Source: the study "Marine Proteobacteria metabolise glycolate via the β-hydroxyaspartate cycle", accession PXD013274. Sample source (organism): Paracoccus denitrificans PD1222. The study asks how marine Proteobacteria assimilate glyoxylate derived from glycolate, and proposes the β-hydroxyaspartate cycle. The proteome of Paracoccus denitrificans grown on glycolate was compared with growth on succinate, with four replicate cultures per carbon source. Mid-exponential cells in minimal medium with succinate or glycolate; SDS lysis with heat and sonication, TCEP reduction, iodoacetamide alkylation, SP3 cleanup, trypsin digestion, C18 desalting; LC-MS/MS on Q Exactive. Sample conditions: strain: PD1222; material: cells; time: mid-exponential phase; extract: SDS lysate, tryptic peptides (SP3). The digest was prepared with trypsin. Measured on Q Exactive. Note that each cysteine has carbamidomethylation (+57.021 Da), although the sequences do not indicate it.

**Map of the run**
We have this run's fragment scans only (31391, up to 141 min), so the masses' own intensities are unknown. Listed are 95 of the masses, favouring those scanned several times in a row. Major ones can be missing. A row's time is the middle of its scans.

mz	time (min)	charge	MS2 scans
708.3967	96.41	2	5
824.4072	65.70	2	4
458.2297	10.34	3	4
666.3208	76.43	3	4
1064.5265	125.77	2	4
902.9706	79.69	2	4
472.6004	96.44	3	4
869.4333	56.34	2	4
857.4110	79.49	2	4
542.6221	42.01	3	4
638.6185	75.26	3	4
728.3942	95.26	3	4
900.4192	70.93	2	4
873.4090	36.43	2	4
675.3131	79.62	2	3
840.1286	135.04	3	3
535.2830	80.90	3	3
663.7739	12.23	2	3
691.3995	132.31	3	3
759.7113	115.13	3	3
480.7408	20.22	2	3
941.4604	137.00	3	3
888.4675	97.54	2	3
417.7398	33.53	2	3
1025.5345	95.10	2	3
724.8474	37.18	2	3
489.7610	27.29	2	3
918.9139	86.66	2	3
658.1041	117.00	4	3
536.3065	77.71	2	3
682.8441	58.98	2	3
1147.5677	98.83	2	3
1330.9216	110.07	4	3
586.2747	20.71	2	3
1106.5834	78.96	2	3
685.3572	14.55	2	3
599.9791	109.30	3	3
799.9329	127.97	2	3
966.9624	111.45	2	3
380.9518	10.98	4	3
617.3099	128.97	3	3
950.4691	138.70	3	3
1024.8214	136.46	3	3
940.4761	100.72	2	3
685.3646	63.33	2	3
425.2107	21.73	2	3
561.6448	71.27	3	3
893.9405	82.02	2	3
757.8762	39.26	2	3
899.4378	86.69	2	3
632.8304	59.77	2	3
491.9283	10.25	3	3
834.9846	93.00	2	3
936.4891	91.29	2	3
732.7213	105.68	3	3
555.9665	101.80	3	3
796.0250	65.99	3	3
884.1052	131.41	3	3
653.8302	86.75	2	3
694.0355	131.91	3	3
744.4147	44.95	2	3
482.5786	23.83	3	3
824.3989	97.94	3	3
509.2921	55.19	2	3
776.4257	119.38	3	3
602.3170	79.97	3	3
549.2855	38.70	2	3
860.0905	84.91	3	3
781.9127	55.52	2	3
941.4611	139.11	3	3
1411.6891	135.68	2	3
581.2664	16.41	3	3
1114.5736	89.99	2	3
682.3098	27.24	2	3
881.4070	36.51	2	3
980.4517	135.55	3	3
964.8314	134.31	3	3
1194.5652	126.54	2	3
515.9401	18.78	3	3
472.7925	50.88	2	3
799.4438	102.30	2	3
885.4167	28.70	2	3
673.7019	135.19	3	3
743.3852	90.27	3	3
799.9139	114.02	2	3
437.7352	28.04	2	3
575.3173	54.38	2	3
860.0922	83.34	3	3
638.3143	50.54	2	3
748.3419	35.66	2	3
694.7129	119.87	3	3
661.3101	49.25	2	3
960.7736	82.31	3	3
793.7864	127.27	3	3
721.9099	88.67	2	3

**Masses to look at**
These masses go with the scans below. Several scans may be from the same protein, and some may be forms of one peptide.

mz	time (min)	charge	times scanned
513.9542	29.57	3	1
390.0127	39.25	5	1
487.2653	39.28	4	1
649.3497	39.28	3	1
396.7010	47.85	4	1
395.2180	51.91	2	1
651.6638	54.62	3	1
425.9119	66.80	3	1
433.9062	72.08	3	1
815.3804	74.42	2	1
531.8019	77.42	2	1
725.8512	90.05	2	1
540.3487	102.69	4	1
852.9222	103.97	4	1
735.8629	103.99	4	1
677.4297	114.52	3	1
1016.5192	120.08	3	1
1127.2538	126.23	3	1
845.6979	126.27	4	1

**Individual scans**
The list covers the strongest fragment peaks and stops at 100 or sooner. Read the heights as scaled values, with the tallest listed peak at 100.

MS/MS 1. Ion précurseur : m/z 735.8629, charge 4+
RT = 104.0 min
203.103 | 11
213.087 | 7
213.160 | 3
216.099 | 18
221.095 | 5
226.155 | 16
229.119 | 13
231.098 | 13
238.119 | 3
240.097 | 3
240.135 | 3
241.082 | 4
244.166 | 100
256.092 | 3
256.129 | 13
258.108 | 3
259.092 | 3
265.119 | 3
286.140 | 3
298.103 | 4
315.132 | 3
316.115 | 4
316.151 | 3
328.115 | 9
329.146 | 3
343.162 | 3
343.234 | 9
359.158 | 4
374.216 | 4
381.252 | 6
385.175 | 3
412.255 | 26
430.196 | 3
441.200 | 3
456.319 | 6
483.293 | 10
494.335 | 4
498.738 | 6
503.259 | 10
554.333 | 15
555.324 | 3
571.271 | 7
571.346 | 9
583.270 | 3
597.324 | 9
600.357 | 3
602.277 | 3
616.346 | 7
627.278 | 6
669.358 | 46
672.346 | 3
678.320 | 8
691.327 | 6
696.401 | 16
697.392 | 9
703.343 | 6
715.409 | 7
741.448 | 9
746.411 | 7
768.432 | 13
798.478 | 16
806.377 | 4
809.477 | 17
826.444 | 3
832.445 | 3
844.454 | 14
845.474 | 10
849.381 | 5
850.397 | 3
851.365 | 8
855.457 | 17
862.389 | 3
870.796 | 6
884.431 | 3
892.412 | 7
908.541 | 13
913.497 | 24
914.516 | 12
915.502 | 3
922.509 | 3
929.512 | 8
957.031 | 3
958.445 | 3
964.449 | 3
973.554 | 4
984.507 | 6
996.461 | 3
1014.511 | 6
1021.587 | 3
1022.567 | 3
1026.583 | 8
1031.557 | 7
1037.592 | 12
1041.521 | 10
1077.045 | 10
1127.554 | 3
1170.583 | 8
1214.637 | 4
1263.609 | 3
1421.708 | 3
Assignment: ATTEQAWPVHASHFYGMLDGGLDLVPK
Assignment confidence: strong
From: Luciferase family protein (Pden_0230, A1AYK0)
Explained peaks:
- y2-18, 226.155
- y2, 244.166
- b3-18, 256.129
- int(LDG), 286.140
- int(EQA), 329.146
- int(LDGG), 343.162
- y3, 343.234
- int(TEQ), 359.158
- b4-18, 385.175
- int(TEQA), 430.196
- y4, 456.319
- y5, 571.346
- b6, 602.277
- y7, 741.448
- y8, 798.478
- b16(2+), 892.412
- y9, 913.497
- y10, 1026.583
- y20(2+), 1077.045
- y12, 1214.637

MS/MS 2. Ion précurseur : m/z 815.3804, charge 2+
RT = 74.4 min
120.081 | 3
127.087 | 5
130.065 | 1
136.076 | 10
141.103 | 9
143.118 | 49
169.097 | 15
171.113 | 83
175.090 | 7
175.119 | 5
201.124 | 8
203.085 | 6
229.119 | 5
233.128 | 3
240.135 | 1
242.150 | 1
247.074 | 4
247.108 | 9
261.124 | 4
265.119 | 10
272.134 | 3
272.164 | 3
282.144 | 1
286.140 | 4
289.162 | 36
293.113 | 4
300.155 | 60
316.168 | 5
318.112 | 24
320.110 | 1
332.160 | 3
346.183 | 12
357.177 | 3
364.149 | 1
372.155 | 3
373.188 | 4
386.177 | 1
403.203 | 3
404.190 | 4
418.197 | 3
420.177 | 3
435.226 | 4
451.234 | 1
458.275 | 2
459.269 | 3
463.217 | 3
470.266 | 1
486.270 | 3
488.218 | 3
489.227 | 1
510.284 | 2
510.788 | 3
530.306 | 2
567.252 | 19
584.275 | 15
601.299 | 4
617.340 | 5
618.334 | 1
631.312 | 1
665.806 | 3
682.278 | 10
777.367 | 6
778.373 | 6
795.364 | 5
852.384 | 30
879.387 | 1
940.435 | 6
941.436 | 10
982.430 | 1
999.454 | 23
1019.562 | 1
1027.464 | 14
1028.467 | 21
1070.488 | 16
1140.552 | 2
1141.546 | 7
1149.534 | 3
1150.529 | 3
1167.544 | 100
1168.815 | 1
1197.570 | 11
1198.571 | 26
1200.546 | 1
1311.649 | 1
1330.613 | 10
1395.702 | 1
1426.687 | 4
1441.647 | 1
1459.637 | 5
Assignment: AVEYPAFGIDYDNR
Assignment confidence: very strong
From: Luciferase family protein (Pden_0230, A1AYK0)
Explained peaks:
- imm. F, 120.081
- imm. Y, 136.076
- int(PA-28), 141.103
- a2, 143.118
- int(PA), 169.097
- b2, 171.113
- y1, 175.119
- int(VE-28), 201.124
- int(VE), 229.119
- int(YP-28), 233.128
- int(YP), 261.124
- int(EY-28), 265.119
- y2-17, 272.134
- a3, 272.164
- b3-18, 282.144
- int(GID), 286.140
- y2, 289.162
- int(EY), 293.113
- b3, 300.155
- int(PAF), 316.168
- int(YPA), 332.160
- int(PAFG), 373.188
- y3-18, 386.177
- y3, 404.190
- a4, 435.226
- b4, 463.217
- int(PAFGI), 486.270
- y4, 567.252
- y10(2+), 584.275
- b6, 631.312
- y11(2+), 665.806
- y5, 682.278
- b7, 778.373
- y6, 795.364
- y7, 852.384
- y8-17, 982.430
- y8, 999.454
- y9, 1070.488
- y10-18, 1149.534
- y10-18 13C, 1150.529
- y10, 1167.544
- y11, 1330.613
- y12-18, 1441.647
- y12, 1459.637
Likely also present: AMDIGLSYCSAIGGGR, 2+, precursor 814.38. Ions: b2 203.085, b3 318.112, y4 346.183, y5 459.269, b5 488.218, y6 530.306, b6 601.299, y7 617.340, y8 777.367, y9 940.435, y10 1027.464, y11 1140.552, y12 1197.570

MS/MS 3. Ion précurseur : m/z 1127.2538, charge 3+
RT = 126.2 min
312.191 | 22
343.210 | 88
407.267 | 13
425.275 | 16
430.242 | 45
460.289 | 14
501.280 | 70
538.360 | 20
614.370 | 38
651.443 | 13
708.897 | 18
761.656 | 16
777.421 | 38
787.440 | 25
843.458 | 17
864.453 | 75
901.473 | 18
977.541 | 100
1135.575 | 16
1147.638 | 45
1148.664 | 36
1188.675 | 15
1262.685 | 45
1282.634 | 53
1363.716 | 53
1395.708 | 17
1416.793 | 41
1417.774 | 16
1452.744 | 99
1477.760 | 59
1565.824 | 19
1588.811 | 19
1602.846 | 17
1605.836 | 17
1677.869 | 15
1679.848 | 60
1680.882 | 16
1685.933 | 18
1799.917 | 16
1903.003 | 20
Assignment: LPTIIIGHAGQSLDWTAQNTDGILSYIASPAR
Assignment confidence: strong
From: Luciferase family protein (Pden_0230, A1AYK0)
Explained peaks:
- b3, 312.191
- y3, 343.210
- b4-18, 407.267
- b4, 425.275
- y4, 430.242
- y5, 501.280
- b5, 538.360
- y6, 614.370
- b6, 651.443
- b14(2+), 708.897
- y7, 777.421
- b16-18(2+), 843.458
- y8, 864.453
- y9, 977.541
- y11, 1147.638
- b12, 1188.675
- y12, 1262.685
- y13, 1363.716
- b14, 1416.793
- y14, 1477.760
- y15-17, 1588.811
- b15, 1602.846
- y15, 1605.836
- b16-18, 1685.933
- b18, 1903.003

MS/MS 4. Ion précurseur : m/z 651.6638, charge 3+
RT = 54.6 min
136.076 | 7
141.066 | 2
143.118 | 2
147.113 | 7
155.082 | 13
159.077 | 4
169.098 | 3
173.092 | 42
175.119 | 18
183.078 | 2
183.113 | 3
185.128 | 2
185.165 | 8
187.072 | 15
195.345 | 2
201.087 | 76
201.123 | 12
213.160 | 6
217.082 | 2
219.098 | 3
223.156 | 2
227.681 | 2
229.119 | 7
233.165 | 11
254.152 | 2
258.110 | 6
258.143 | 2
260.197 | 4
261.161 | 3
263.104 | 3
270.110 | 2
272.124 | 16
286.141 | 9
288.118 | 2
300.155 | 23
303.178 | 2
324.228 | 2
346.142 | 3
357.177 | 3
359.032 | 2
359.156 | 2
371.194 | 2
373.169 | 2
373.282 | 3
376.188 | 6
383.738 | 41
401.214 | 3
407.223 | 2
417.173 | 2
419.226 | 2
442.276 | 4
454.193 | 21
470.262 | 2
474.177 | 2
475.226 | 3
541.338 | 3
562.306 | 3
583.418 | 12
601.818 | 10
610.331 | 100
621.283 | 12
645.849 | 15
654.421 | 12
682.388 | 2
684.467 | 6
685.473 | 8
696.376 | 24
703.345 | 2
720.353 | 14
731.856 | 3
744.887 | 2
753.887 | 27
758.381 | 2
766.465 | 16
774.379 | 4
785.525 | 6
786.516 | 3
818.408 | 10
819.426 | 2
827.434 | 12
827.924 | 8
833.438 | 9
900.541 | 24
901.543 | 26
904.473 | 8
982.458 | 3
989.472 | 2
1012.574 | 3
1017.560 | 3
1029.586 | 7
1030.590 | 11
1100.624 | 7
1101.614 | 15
Assignment: ADLFDTAPPSGDPARPVAR
Assignment confidence: very strong
From: Replication-associated recombination protein A (Pden_0788, A1B056)
Explained peaks:
- a2, 159.077
- y1, 175.119
- b2, 187.072
- int(GDP), 270.110
- int(DTA), 288.118
- b3, 300.155
- int(DLF), 376.188
- y7(2+), 383.738
- y4, 442.276
- int(PPSGD), 454.193
- y12-17(2+), 601.818
- y12(2+), 610.331
- y13(2+), 645.849
- y14(2+), 696.376
- y15-18(2+), 744.887
- y15(2+), 753.887
- y7, 766.465
- y16-18(2+), 818.408
- y16(2+), 827.434

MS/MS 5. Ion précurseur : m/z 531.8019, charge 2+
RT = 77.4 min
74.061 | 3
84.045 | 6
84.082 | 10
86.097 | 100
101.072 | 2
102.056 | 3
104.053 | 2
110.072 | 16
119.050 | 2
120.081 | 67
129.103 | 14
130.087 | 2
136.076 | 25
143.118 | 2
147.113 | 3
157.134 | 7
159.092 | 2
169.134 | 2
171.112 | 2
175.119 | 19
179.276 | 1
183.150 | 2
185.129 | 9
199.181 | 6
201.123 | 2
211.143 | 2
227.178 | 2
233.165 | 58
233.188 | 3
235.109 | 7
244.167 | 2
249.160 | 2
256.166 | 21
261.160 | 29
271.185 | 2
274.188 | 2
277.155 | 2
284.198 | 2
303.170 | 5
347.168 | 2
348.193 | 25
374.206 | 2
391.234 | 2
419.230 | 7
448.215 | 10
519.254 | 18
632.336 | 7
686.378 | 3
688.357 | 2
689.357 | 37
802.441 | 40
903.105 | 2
Assignment: FLLGLATGDR
Assignment confidence: very strong
From: Luciferase family protein (Pden_0230, A1AYK0)
Explained peaks:
- imm. T, 74.061
- imm. L/I, 86.097
- imm. F, 120.081
- int(LG-28), 143.118
- int(LA-28), 157.134
- int(LG), 171.112
- y1, 175.119
- int(LA), 185.129
- int(LL-28), 199.181
- int(LL), 227.178
- a2, 233.165
- b2, 261.160
- int(LLG), 284.198
- y3, 347.168
- y4, 448.215
- y5, 519.254
- y6, 632.336
- y7, 689.357
- y8, 802.441

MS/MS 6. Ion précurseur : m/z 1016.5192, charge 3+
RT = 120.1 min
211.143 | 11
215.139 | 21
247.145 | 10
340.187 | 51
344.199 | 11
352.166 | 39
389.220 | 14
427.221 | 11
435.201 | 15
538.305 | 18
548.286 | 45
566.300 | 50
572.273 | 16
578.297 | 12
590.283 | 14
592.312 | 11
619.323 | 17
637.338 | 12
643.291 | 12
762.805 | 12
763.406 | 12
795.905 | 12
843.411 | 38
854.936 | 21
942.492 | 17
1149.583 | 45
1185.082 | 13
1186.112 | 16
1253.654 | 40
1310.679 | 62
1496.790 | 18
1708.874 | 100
Assignment: LTFGFIAPLESYPDSVGPTLVGHATMAQK
Assignment confidence: strong
From: Luciferase family protein (Pden_0230, A1AYK0)
Explained peaks:
- int(PL), 211.143
- b2, 215.139
- int(PLE), 340.187
- b3-18, 344.199
- int(FGF), 352.166
- int(GFIA), 389.220
- int(PLES), 427.221
- a5, 538.305
- b5-18, 548.286
- b5, 566.300
- y5, 578.297
- int(PLESY), 590.283
- y8, 843.411
- y17(2+), 854.936
- y9, 942.492
- y22(2+), 1149.583
- y23(2+), 1185.082
- y12, 1253.654
- y13, 1310.679
- y15, 1496.790
- y17, 1708.874

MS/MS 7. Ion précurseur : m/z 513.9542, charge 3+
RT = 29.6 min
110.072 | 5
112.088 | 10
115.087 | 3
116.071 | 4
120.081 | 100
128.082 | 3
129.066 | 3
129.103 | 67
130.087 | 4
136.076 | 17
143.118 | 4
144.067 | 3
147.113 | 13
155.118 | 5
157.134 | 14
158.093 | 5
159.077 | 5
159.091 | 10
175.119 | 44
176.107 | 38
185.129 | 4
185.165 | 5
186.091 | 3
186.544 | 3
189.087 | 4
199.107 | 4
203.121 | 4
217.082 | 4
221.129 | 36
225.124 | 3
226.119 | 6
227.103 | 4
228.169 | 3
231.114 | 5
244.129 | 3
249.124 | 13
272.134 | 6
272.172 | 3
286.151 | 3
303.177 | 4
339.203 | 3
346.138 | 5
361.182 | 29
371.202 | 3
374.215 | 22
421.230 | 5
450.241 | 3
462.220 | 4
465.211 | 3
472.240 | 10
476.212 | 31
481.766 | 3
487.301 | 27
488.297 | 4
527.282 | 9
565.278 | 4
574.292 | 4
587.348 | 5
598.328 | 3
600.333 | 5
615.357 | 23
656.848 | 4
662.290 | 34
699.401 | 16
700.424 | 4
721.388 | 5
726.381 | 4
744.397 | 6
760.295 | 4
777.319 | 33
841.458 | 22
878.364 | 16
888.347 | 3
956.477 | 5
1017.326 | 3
Assignment: VKDKLDPEQLAQR
Assignment confidence: very strong
From: Replication-associated recombination protein A (Pden_0788, A1B056)
Explained peaks:
- imm. R-17, 112.088
- y1-17, 158.093
- y1, 175.119
- b2, 228.169
- y2-17, 286.151
- y2, 303.177
- y3, 374.215
- y7(2+), 421.230
- int(DKLD), 472.240
- y4, 487.301
- b9(2+), 527.282
- y5-17, 598.328
- y5, 615.357
- y11(2+), 656.848
- b6, 699.401
- y6-18, 726.381
- y6, 744.397
- y7, 841.458
- y8, 956.477

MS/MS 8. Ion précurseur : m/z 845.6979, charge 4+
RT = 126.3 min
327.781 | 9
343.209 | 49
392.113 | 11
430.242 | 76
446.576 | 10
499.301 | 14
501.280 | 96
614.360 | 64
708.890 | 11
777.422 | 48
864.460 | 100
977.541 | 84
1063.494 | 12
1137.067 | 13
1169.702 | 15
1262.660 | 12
Same neutral mass as scan 3, in a different charge state and at about the same time. The peaks in common include that scan's y3, y4, y5, y6, y7, y8, y9 and y12.
Assignment: LPTIIIGHAGQSLDWTAQNTDGILSYIASPAR
Assignment confidence: strong
From: Luciferase family protein (Pden_0230, A1AYK0)
Explained peaks:
- y3, 343.209
- y4, 430.242
- y5, 501.280
- y6, 614.360
- b14(2+), 708.890
- y7, 777.422
- y8, 864.460
- y9, 977.541
- b22-17(2+), 1137.067
- y12, 1262.660

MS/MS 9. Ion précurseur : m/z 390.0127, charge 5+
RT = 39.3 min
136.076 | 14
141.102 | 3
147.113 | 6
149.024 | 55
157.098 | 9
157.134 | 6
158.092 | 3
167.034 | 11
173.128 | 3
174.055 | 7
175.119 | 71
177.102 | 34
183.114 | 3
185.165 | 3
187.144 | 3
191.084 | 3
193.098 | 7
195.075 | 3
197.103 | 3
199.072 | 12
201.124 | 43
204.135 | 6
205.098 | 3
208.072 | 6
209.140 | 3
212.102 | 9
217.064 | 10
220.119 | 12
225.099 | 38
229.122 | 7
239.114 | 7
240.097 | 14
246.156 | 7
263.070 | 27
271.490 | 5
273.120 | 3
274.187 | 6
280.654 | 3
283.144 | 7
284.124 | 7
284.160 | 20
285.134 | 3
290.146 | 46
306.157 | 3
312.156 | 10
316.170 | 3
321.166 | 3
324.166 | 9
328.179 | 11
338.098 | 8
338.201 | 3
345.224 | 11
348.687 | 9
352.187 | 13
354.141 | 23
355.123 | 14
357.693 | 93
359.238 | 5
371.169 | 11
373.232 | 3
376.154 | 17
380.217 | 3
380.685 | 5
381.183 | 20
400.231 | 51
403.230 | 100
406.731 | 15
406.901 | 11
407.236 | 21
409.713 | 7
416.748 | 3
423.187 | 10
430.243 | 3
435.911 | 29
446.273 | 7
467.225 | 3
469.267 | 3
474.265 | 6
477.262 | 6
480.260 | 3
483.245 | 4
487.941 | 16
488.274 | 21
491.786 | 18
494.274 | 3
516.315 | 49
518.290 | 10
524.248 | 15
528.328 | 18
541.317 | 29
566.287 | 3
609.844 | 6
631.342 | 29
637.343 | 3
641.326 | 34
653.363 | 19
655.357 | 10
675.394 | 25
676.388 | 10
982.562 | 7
Assignment: QQDIGVSHVGLHFKPQR
Assignment confidence: very strong
From: Luciferase family protein (Pden_0230, A1AYK0)
Explained peaks:
- y1-17, 158.092
- y1, 175.119
- b2-18, 239.114
- b2-17, 240.097
- y6(3+), 271.490
- int(VSH-18), 306.157
- int(VSH), 324.166
- y5(2+), 338.201
- b3-18, 354.141
- b3-17, 355.123
- y3, 400.231
- y6(2+), 406.731
- y10(3+), 406.901
- y11(3+), 435.911
- b4-18, 467.225
- y13(3+), 487.941
- y13(3+) 13C, 488.274
- y8(2+), 491.786
- b5-18, 524.248
- y4, 528.328
- y9(2+), 541.317
- y10(2+), 609.844
- b6, 641.326
- y11(2+), 653.363
- y5, 675.394
- y8, 982.562

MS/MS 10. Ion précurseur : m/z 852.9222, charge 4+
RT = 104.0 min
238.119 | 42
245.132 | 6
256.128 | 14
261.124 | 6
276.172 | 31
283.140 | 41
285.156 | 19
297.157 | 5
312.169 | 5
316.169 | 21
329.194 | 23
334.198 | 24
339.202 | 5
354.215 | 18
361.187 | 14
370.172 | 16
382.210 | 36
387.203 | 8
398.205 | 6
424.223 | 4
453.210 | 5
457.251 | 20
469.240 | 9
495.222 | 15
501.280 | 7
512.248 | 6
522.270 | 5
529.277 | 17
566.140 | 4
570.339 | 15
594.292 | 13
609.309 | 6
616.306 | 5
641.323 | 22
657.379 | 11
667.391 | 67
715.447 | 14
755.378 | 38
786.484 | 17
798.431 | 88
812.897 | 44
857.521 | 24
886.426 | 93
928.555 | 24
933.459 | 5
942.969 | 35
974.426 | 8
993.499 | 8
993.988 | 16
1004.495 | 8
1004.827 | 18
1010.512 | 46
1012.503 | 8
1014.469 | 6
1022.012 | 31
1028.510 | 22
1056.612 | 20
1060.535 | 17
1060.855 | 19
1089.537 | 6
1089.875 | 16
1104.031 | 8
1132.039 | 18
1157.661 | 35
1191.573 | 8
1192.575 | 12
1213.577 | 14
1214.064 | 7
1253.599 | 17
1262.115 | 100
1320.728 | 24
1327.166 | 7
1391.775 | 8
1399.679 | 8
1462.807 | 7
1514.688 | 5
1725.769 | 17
Assignment: AASPANVFKPYGYGTLFDLDRDPDMPIQPGR
Assignment confidence: very strong
From: Luciferase family protein (Pden_0230, A1AYK0)
Explained peaks:
- int(ASP-18), 238.119
- int(ASP), 256.128
- int(PY), 261.124
- int(FK), 276.172
- int(PAN), 283.140
- int(ANV), 285.156
- y3-17, 312.169
- y3, 329.194
- y6(2+), 334.198
- int(PIQ), 339.202
- int(NVF), 361.187
- int(SPAN), 370.172
- int(PANV), 382.210
- b5, 398.205
- y4, 457.251
- b6-17, 495.222
- b6, 512.248
- int(PANVF), 529.277
- y5, 570.339
- b7-17, 594.292
- y11(2+), 641.323
- y6, 667.391
- y13(2+), 755.378
- y7, 798.431
- y14(2+), 812.897
- y15(2+), 886.426
- y24(3+), 933.459
- y16(2+), 942.969
- y17(2+), 993.499
- y26(3+), 1004.495
- y26(3+) 13C, 1004.827
- y9, 1010.512
- y18(2+), 1022.012
- y28(3+), 1060.535
- y29(3+), 1089.537
- y29(3+) 13C, 1089.875
- y20(2+), 1132.039
- b22-17(2+), 1191.573
- y21(2+), 1213.577
- y22-17(2+), 1253.599
- y22(2+), 1262.115
- y24(2+), 1399.679

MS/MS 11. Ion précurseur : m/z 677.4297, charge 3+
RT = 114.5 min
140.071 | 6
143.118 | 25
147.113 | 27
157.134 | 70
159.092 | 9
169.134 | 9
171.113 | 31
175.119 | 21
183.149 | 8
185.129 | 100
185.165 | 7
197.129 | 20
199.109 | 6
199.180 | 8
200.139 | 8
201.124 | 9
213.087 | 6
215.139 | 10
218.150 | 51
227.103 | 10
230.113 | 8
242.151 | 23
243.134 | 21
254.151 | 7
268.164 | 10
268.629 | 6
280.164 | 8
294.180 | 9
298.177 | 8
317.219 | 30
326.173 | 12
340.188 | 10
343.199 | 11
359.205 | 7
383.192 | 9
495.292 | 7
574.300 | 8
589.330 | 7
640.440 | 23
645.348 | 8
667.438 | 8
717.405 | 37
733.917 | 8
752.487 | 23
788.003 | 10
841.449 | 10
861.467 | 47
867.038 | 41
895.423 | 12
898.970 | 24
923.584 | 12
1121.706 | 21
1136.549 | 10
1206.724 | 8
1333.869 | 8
Assignment: IAIGTAGIVLPLRDPLIVAK
Assignment confidence: very strong
From: Luciferase family protein (Pden_0230, A1AYK0)
Explained peaks:
- int(IG-28), 143.118
- y1, 147.113
- a2, 157.134
- int(IG), 171.113
- b2, 185.129
- y2-18, 200.139
- y2-17, 201.124
- int(DP), 213.087
- y2, 218.150
- int(GTA), 230.113
- int(AIG), 242.151
- y3, 317.219
- int(DPL), 326.173
- int(AIGT), 343.199
- y6, 640.440
- y12(2+), 667.438
- y14(2+), 752.487
- y15(2+), 788.003
- y17(2+), 867.038
- y18(2+), 923.584
- y10, 1121.706
- y12, 1333.869

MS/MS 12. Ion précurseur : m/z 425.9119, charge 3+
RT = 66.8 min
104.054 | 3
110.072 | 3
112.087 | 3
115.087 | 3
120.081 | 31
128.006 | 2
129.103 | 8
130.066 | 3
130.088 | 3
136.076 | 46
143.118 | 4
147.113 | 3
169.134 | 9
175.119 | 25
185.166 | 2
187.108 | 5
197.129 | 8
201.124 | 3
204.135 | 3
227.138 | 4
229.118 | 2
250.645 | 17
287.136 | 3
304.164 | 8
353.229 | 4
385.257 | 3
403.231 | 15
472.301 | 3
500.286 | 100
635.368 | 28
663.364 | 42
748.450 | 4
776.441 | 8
Assignment: RPVFYLPVER
Assignment confidence: very strong
From: Replication-associated recombination protein A (Pden_0788, A1B056)
Explained peaks:
- imm. R-17, 112.087
- imm. F, 120.081
- imm. Y, 136.076
- int(PV-28), 169.134
- y1, 175.119
- int(PV), 197.129
- int(VE-28), 201.124
- int(VE), 229.118
- y4(2+), 250.645
- y2-17, 287.136
- y2, 304.164
- b3, 353.229
- y3, 403.231
- y4, 500.286
- a5, 635.368
- b5, 663.364
- a6, 748.450
- b6, 776.441

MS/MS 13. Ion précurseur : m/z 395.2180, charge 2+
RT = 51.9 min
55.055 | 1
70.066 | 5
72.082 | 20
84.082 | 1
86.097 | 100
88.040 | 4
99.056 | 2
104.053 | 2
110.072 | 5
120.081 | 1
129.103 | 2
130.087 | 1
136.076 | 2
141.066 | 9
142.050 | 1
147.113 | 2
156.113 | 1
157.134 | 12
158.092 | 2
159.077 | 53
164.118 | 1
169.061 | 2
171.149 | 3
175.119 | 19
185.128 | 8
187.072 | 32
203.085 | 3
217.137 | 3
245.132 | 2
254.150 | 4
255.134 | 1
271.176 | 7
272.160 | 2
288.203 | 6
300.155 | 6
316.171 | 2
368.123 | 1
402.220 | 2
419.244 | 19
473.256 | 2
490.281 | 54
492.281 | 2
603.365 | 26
Assignment: DALAMIR
Assignment confidence: very strong
From: Luciferase family protein (Pden_0230, A1AYK0)
Explained peaks:
- imm. L/I, 86.097
- a1, 88.040
- imm. M, 104.053
- int(AL-28), 157.134
- y1-17, 158.092
- a2, 159.077
- b2-18, 169.061
- y1, 175.119
- int(AL), 185.128
- b2, 187.072
- int(AM), 203.085
- int(MI-28), 217.137
- int(MI), 245.132
- y2-17, 271.176
- a3, 272.160
- y2, 288.203
- b3, 300.155
- int(LAM), 316.171
- y3-17, 402.220
- y3, 419.244
- y4-17, 473.256
- y4, 490.281
- y5, 603.365

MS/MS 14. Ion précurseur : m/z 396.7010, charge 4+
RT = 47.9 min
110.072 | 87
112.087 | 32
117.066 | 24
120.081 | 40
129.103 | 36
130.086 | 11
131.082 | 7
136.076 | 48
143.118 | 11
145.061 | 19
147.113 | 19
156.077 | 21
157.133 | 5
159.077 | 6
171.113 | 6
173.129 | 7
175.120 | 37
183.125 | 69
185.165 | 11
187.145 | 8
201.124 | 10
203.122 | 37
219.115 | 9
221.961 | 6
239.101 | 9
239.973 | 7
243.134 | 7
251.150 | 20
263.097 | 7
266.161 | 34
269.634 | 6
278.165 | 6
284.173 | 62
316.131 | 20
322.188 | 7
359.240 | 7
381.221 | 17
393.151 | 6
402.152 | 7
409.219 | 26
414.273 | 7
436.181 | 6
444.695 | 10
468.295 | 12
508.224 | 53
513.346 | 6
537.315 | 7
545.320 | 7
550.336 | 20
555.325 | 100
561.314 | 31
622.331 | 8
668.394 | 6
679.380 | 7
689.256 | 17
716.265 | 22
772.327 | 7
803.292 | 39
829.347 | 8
Assignment: SGDEHYNLISALHK
Assignment confidence: very strong
From: Replication-associated recombination protein A (Pden_0788, A1B056)
Explained peaks:
- imm. H, 110.072
- a2, 117.066
- y1-18, 129.103
- y1-17, 130.086
- imm. Y, 136.076
- b2, 145.061
- y1, 147.113
- y2-18, 266.161
- y5(2+), 278.165
- y2, 284.173
- int(ALH), 322.188
- b7-18(2+), 393.151
- b7(2+), 402.152
- int(SALH), 409.219
- y4, 468.295
- y5-18, 537.315
- y5, 555.325
- b6, 689.256
- b7, 803.292

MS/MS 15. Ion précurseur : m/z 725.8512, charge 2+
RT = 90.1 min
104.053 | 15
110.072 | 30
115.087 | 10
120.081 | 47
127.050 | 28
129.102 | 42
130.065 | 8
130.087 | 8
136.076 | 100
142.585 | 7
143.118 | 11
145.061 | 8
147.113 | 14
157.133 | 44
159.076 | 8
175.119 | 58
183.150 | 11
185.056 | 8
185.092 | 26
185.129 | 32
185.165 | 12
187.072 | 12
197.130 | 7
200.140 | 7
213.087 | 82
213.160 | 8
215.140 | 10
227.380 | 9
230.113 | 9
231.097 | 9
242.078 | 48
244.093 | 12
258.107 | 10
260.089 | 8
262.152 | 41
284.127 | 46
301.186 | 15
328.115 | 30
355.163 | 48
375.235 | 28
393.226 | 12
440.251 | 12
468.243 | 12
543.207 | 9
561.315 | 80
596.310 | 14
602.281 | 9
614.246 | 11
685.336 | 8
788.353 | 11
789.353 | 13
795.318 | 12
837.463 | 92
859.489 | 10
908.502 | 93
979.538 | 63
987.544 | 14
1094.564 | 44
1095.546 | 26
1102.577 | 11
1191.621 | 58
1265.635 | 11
Assignment: GSDPDAALYWLSR
Assignment confidence: very strong
From: Replication-associated recombination protein A (Pden_0788, A1B056)
Explained peaks:
- b2-18, 127.050
- imm. Y, 136.076
- b2, 145.061
- int(AL-28), 157.133
- int(DA-28), 159.076
- y1, 175.119
- int(DP-28), 185.092
- int(AL), 185.129
- int(DA), 187.072
- int(DP), 213.087
- b3-18, 242.078
- int(DAA), 258.107
- b3, 260.089
- y2, 262.152
- int(PDA), 284.127
- int(DPD), 328.115
- int(PDAA), 355.163
- y3, 375.235
- int(PDAAL), 468.243
- b6, 543.207
- y4, 561.315
- y10(2+), 596.310
- b7, 614.246
- y6, 837.463
- y7, 908.502
- y8, 979.538
- y9, 1094.564
- y10, 1191.621

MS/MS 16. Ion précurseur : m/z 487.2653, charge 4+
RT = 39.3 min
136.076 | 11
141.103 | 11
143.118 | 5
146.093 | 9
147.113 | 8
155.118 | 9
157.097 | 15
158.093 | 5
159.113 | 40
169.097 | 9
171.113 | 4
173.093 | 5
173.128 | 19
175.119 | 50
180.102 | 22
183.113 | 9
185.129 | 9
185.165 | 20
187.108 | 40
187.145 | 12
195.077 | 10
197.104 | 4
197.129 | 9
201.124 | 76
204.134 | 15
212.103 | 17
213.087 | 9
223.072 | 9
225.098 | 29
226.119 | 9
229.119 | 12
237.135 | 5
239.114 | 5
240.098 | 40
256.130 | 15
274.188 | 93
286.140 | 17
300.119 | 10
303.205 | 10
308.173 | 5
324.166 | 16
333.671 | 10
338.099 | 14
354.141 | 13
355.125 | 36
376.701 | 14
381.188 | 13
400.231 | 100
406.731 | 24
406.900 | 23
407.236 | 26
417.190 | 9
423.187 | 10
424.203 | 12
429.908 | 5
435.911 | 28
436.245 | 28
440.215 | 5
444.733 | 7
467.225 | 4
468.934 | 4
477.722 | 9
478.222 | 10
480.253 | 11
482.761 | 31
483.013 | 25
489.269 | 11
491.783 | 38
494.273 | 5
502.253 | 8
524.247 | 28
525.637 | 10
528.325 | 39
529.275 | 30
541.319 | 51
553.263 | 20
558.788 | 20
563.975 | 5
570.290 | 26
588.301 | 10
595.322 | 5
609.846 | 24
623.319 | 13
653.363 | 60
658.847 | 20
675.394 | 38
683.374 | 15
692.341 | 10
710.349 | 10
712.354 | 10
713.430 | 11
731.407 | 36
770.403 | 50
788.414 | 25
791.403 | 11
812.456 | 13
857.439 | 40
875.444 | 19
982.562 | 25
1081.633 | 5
Same neutral mass as scan 9, at another charge and at about the same time. Shared peaks include scan 9's y6(2+), y8, y8(2+), y9(2+), y10(2+), y10(3+), y11(2+) and y11(3+).
Assignment: QQDIGVSHVGLHFKPQR
Assignment confidence: very strong
From: Luciferase family protein (Pden_0230, A1AYK0)
Explained peaks:
- int(IG-28), 143.118
- int(GV), 157.097
- y1-17, 158.093
- int(VS-28), 159.113
- int(VS-18), 169.097
- int(IG), 171.113
- y1, 175.119
- int(VS), 187.108
- int(SH-28), 197.104
- int(DI-28), 201.124
- int(SH), 225.098
- int(PQ), 226.119
- int(DI), 229.119
- int(HV), 237.135
- b2-18, 239.114
- b2-17, 240.098
- int(DIG), 286.140
- int(GLH), 308.173
- int(VSH), 324.166
- b3-18, 354.141
- b3-17, 355.125
- int(GVSH), 381.188
- y3, 400.231
- y6(2+), 406.731
- y10(3+), 406.900
- y10(3+) 13C, 407.236
- b8-18(2+), 424.203
- y11(3+), 435.911
- y11(3+) 13C, 436.245
- b4-18, 467.225
- y12(3+), 468.934
- p-18(4+), 482.761
- p-17(4+), 483.013
- y8(2+), 491.783
- b10-18(2+), 502.253
- b5-18, 524.247
- y14(3+), 525.637
- y4, 528.325
- y9(2+), 541.319
- y15(3+), 563.975
- y10(2+), 609.846
- b6-18, 623.319
- y11(2+), 653.363
- y5, 675.394
- b7-18, 710.349
- y13(2+), 731.407
- y6, 812.456
- y8, 982.562
- y9, 1081.633

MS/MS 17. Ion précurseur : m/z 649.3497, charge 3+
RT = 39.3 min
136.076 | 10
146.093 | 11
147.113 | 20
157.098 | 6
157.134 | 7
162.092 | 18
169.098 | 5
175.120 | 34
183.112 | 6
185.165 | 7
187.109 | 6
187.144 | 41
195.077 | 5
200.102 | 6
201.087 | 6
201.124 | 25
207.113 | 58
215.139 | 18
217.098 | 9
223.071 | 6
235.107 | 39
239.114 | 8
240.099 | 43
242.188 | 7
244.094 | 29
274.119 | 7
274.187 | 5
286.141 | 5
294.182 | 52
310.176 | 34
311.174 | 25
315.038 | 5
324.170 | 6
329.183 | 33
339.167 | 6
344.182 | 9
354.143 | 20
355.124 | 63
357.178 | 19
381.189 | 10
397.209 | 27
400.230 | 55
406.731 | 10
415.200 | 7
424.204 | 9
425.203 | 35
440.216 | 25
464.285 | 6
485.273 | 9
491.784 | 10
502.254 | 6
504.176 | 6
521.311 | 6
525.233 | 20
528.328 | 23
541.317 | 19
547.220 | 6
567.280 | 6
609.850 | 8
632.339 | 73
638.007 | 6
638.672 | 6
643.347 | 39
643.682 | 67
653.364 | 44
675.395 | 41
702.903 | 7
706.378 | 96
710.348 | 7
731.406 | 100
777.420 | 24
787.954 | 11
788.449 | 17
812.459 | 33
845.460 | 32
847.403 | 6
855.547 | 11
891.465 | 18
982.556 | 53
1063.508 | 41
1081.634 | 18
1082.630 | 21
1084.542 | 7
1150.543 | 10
The same neutral mass as scan 9, in a different charge state and at about the same time. The peaks in common include that scan's y4, y5, y6(2+), y8, y8(2+), y9(2+), y10(2+) and y11(2+).
Assignment: QQDIGVSHVGLHFKPQR
Assignment confidence: very strong
From: Luciferase family protein (Pden_0230, A1AYK0)
Explained peaks:
- int(GV), 157.098
- int(VS-18), 169.098
- y1, 175.120
- int(VS), 187.109
- b2-18, 239.114
- b2-17, 240.099
- int(QD), 244.094
- int(DIG), 286.141
- int(VSH), 324.170
- b3-18, 354.143
- b3-17, 355.124
- int(QDI), 357.178
- int(GVSH), 381.189
- y3, 400.230
- y6(2+), 406.731
- b8-18(2+), 424.204
- y8(2+), 491.784
- b10-18(2+), 502.254
- b5-17, 525.233
- y4, 528.328
- y9(2+), 541.317
- y10(2+), 609.850
- p-18(3+), 643.347
- p-17(3+), 643.682
- y11(2+), 653.364
- y5, 675.395
- y12(2+), 702.903
- b7-18, 710.348
- y13(2+), 731.406
- y14(2+), 787.954
- y14(2+) 13C, 788.449
- y6, 812.459
- y15(2+), 845.460
- b8-18, 847.403
- y8, 982.556
- y9, 1081.634
- y9 13C, 1082.630

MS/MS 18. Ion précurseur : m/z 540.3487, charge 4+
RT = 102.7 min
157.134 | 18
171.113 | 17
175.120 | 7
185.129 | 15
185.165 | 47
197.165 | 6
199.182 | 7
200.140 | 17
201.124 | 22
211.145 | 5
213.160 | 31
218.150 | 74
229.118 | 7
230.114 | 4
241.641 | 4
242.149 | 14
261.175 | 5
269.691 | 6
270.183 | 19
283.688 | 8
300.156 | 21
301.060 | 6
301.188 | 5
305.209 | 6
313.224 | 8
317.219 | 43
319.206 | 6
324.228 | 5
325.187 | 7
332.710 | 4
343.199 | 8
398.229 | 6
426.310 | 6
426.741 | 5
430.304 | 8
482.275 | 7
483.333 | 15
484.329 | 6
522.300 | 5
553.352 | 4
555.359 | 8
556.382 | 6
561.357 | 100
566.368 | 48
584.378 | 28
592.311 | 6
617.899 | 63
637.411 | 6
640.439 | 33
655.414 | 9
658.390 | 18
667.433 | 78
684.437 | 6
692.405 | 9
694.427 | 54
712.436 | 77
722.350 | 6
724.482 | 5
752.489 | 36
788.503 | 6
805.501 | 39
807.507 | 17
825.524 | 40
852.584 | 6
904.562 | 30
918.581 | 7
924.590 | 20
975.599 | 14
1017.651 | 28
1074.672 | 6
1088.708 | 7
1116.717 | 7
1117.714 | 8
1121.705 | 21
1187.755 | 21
Against scan 11, this peptide measures about 128.10 Da heavier. The peaks in common include that scan's y2, y3, y6, y10, y12(2+) and y14(2+). Shifted by that mass: that scan's b2 to 313.224 (b3 here).
Assignment: KIAIGTAGIVLPLRDPLIVAK
Assignment confidence: very strong
From: Luciferase family protein (Pden_0230, A1AYK0)
Explained peaks:
- int(IA-28), 157.134
- int(IG), 171.113
- int(IA), 185.129
- int(IV-28), 185.165
- y2-18, 200.140
- y2-17, 201.124
- int(LP), 211.145
- int(IV), 213.160
- y2, 218.150
- int(GTA), 230.114
- int(AIG), 242.149
- int(GIV), 270.183
- b6-18(2+), 283.688
- b3, 313.224
- y3, 317.219
- b7-18(2+), 319.206
- int(LPL), 324.228
- int(AIGT), 343.199
- b4, 426.310
- y4, 430.304
- int(PLRD), 482.275
- b5, 483.333
- a6, 556.382
- y10(2+), 561.357
- b6-18, 566.368
- b6, 584.378
- y11(2+), 617.899
- b7-18, 637.411
- y6, 640.439
- b7, 655.414
- y12(2+), 667.433
- a8, 684.437
- b8-18, 694.427
- b8, 712.436
- y14(2+), 752.489
- b9-18, 807.507
- b9, 825.524
- b10, 924.590
- b12-18, 1116.717
- b12-18 13C, 1117.714
- y10, 1121.705

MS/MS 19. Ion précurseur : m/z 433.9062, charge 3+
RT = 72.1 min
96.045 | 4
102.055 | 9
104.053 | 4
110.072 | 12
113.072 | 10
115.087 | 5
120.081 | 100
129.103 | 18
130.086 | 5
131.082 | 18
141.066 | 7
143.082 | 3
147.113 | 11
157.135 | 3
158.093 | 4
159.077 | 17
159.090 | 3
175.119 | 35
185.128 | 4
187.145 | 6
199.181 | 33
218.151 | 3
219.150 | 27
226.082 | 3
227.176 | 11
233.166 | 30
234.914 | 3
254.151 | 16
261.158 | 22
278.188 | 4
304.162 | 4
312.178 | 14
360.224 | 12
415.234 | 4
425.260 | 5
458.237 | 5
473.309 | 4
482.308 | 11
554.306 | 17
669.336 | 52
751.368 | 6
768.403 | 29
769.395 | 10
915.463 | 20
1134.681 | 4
Assignment: GTLLFVDEIHR
Assignment confidence: very strong
From: Replication-associated recombination protein A (Pden_0788, A1B056)
Explained peaks:
- imm. E, 102.055
- imm. H, 110.072
- imm. F, 120.081
- a2, 131.082
- b2-18, 141.066
- y1-17, 158.093
- b2, 159.077
- y1, 175.119
- int(LL-28), 199.181
- int(LL), 227.176
- int(LF-28), 233.166
- b3-18, 254.151
- int(LF), 261.158
- y2, 312.178
- y3, 425.260
- y7(2+), 458.237
- int(LLFV), 473.309
- y4, 554.306
- y5, 669.336
- y6-17, 751.368
- y6, 768.403
- y7, 915.463

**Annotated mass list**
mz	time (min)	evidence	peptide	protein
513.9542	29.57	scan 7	VKDKLDPEQLAQR	Replication-associated recombination protein A (A1B056)
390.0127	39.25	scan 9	QQDIGVSHVGLHFKPQR	Luciferase family protein (A1AYK0)
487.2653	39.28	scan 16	QQDIGVSHVGLHFKPQR	Luciferase family protein (A1AYK0)
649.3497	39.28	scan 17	QQDIGVSHVGLHFKPQR	Luciferase family protein (A1AYK0)
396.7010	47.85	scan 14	SGDEHYNLISALHK	Replication-associated recombination protein A (A1B056)
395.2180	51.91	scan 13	DALAMIR	Luciferase family protein (A1AYK0)
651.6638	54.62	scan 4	ADLFDTAPPSGDPARPVAR	Replication-associated recombination protein A (A1B056)
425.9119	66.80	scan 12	RPVFYLPVER	Replication-associated recombination protein A (A1B056)
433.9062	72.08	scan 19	GTLLFVDEIHR	Replication-associated recombination protein A (A1B056)
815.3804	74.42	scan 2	AVEYPAFGIDYDNR	Luciferase family protein (A1AYK0)
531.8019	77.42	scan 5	FLLGLATGDR	Luciferase family protein (A1AYK0)
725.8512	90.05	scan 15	GSDPDAALYWLSR	Replication-associated recombination protein A (A1B056)
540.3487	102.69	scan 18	KIAIGTAGIVLPLRDPLIVAK	Luciferase family protein (A1AYK0)
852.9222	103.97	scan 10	AASPANVFKPYGYGTLFDLDRDPDMPIQPGR	Luciferase family protein (A1AYK0)
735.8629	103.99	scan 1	ATTEQAWPVHASHFYGMLDGGLDLVPK	Luciferase family protein (A1AYK0)
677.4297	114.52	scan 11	IAIGTAGIVLPLRDPLIVAK	Luciferase family protein (A1AYK0)
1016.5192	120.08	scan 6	LTFGFIAPLESYPDSVGPTLVGHATMAQK	Luciferase family protein (A1AYK0)
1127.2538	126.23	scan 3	LPTIIIGHAGQSLDWTAQNTDGILSYIASPAR	Luciferase family protein (A1AYK0)
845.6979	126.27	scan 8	LPTIIIGHAGQSLDWTAQNTDGILSYIASPAR	Luciferase family protein (A1AYK0)

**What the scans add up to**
- Scans 1, 2, 3, 5, 6, 8, 9, 10, 11, 13, 16, 17 and 18: 10 peptides of Luciferase family protein (Pden_0230, A1AYK0). These scans cover residues 49-77, 120-140, 153-176, 182-215, 221-252, 262-292 and 308-324 of its 359 residues.
- Scans 4, 7, 12, 14, 15 and 19: 6 peptides of Replication-associated recombination protein A (Pden_0788, A1B056). These scans cover residues 2-20, 113-123, 224-236, 247-260, 264-276 and 407-416 of its 442 residues.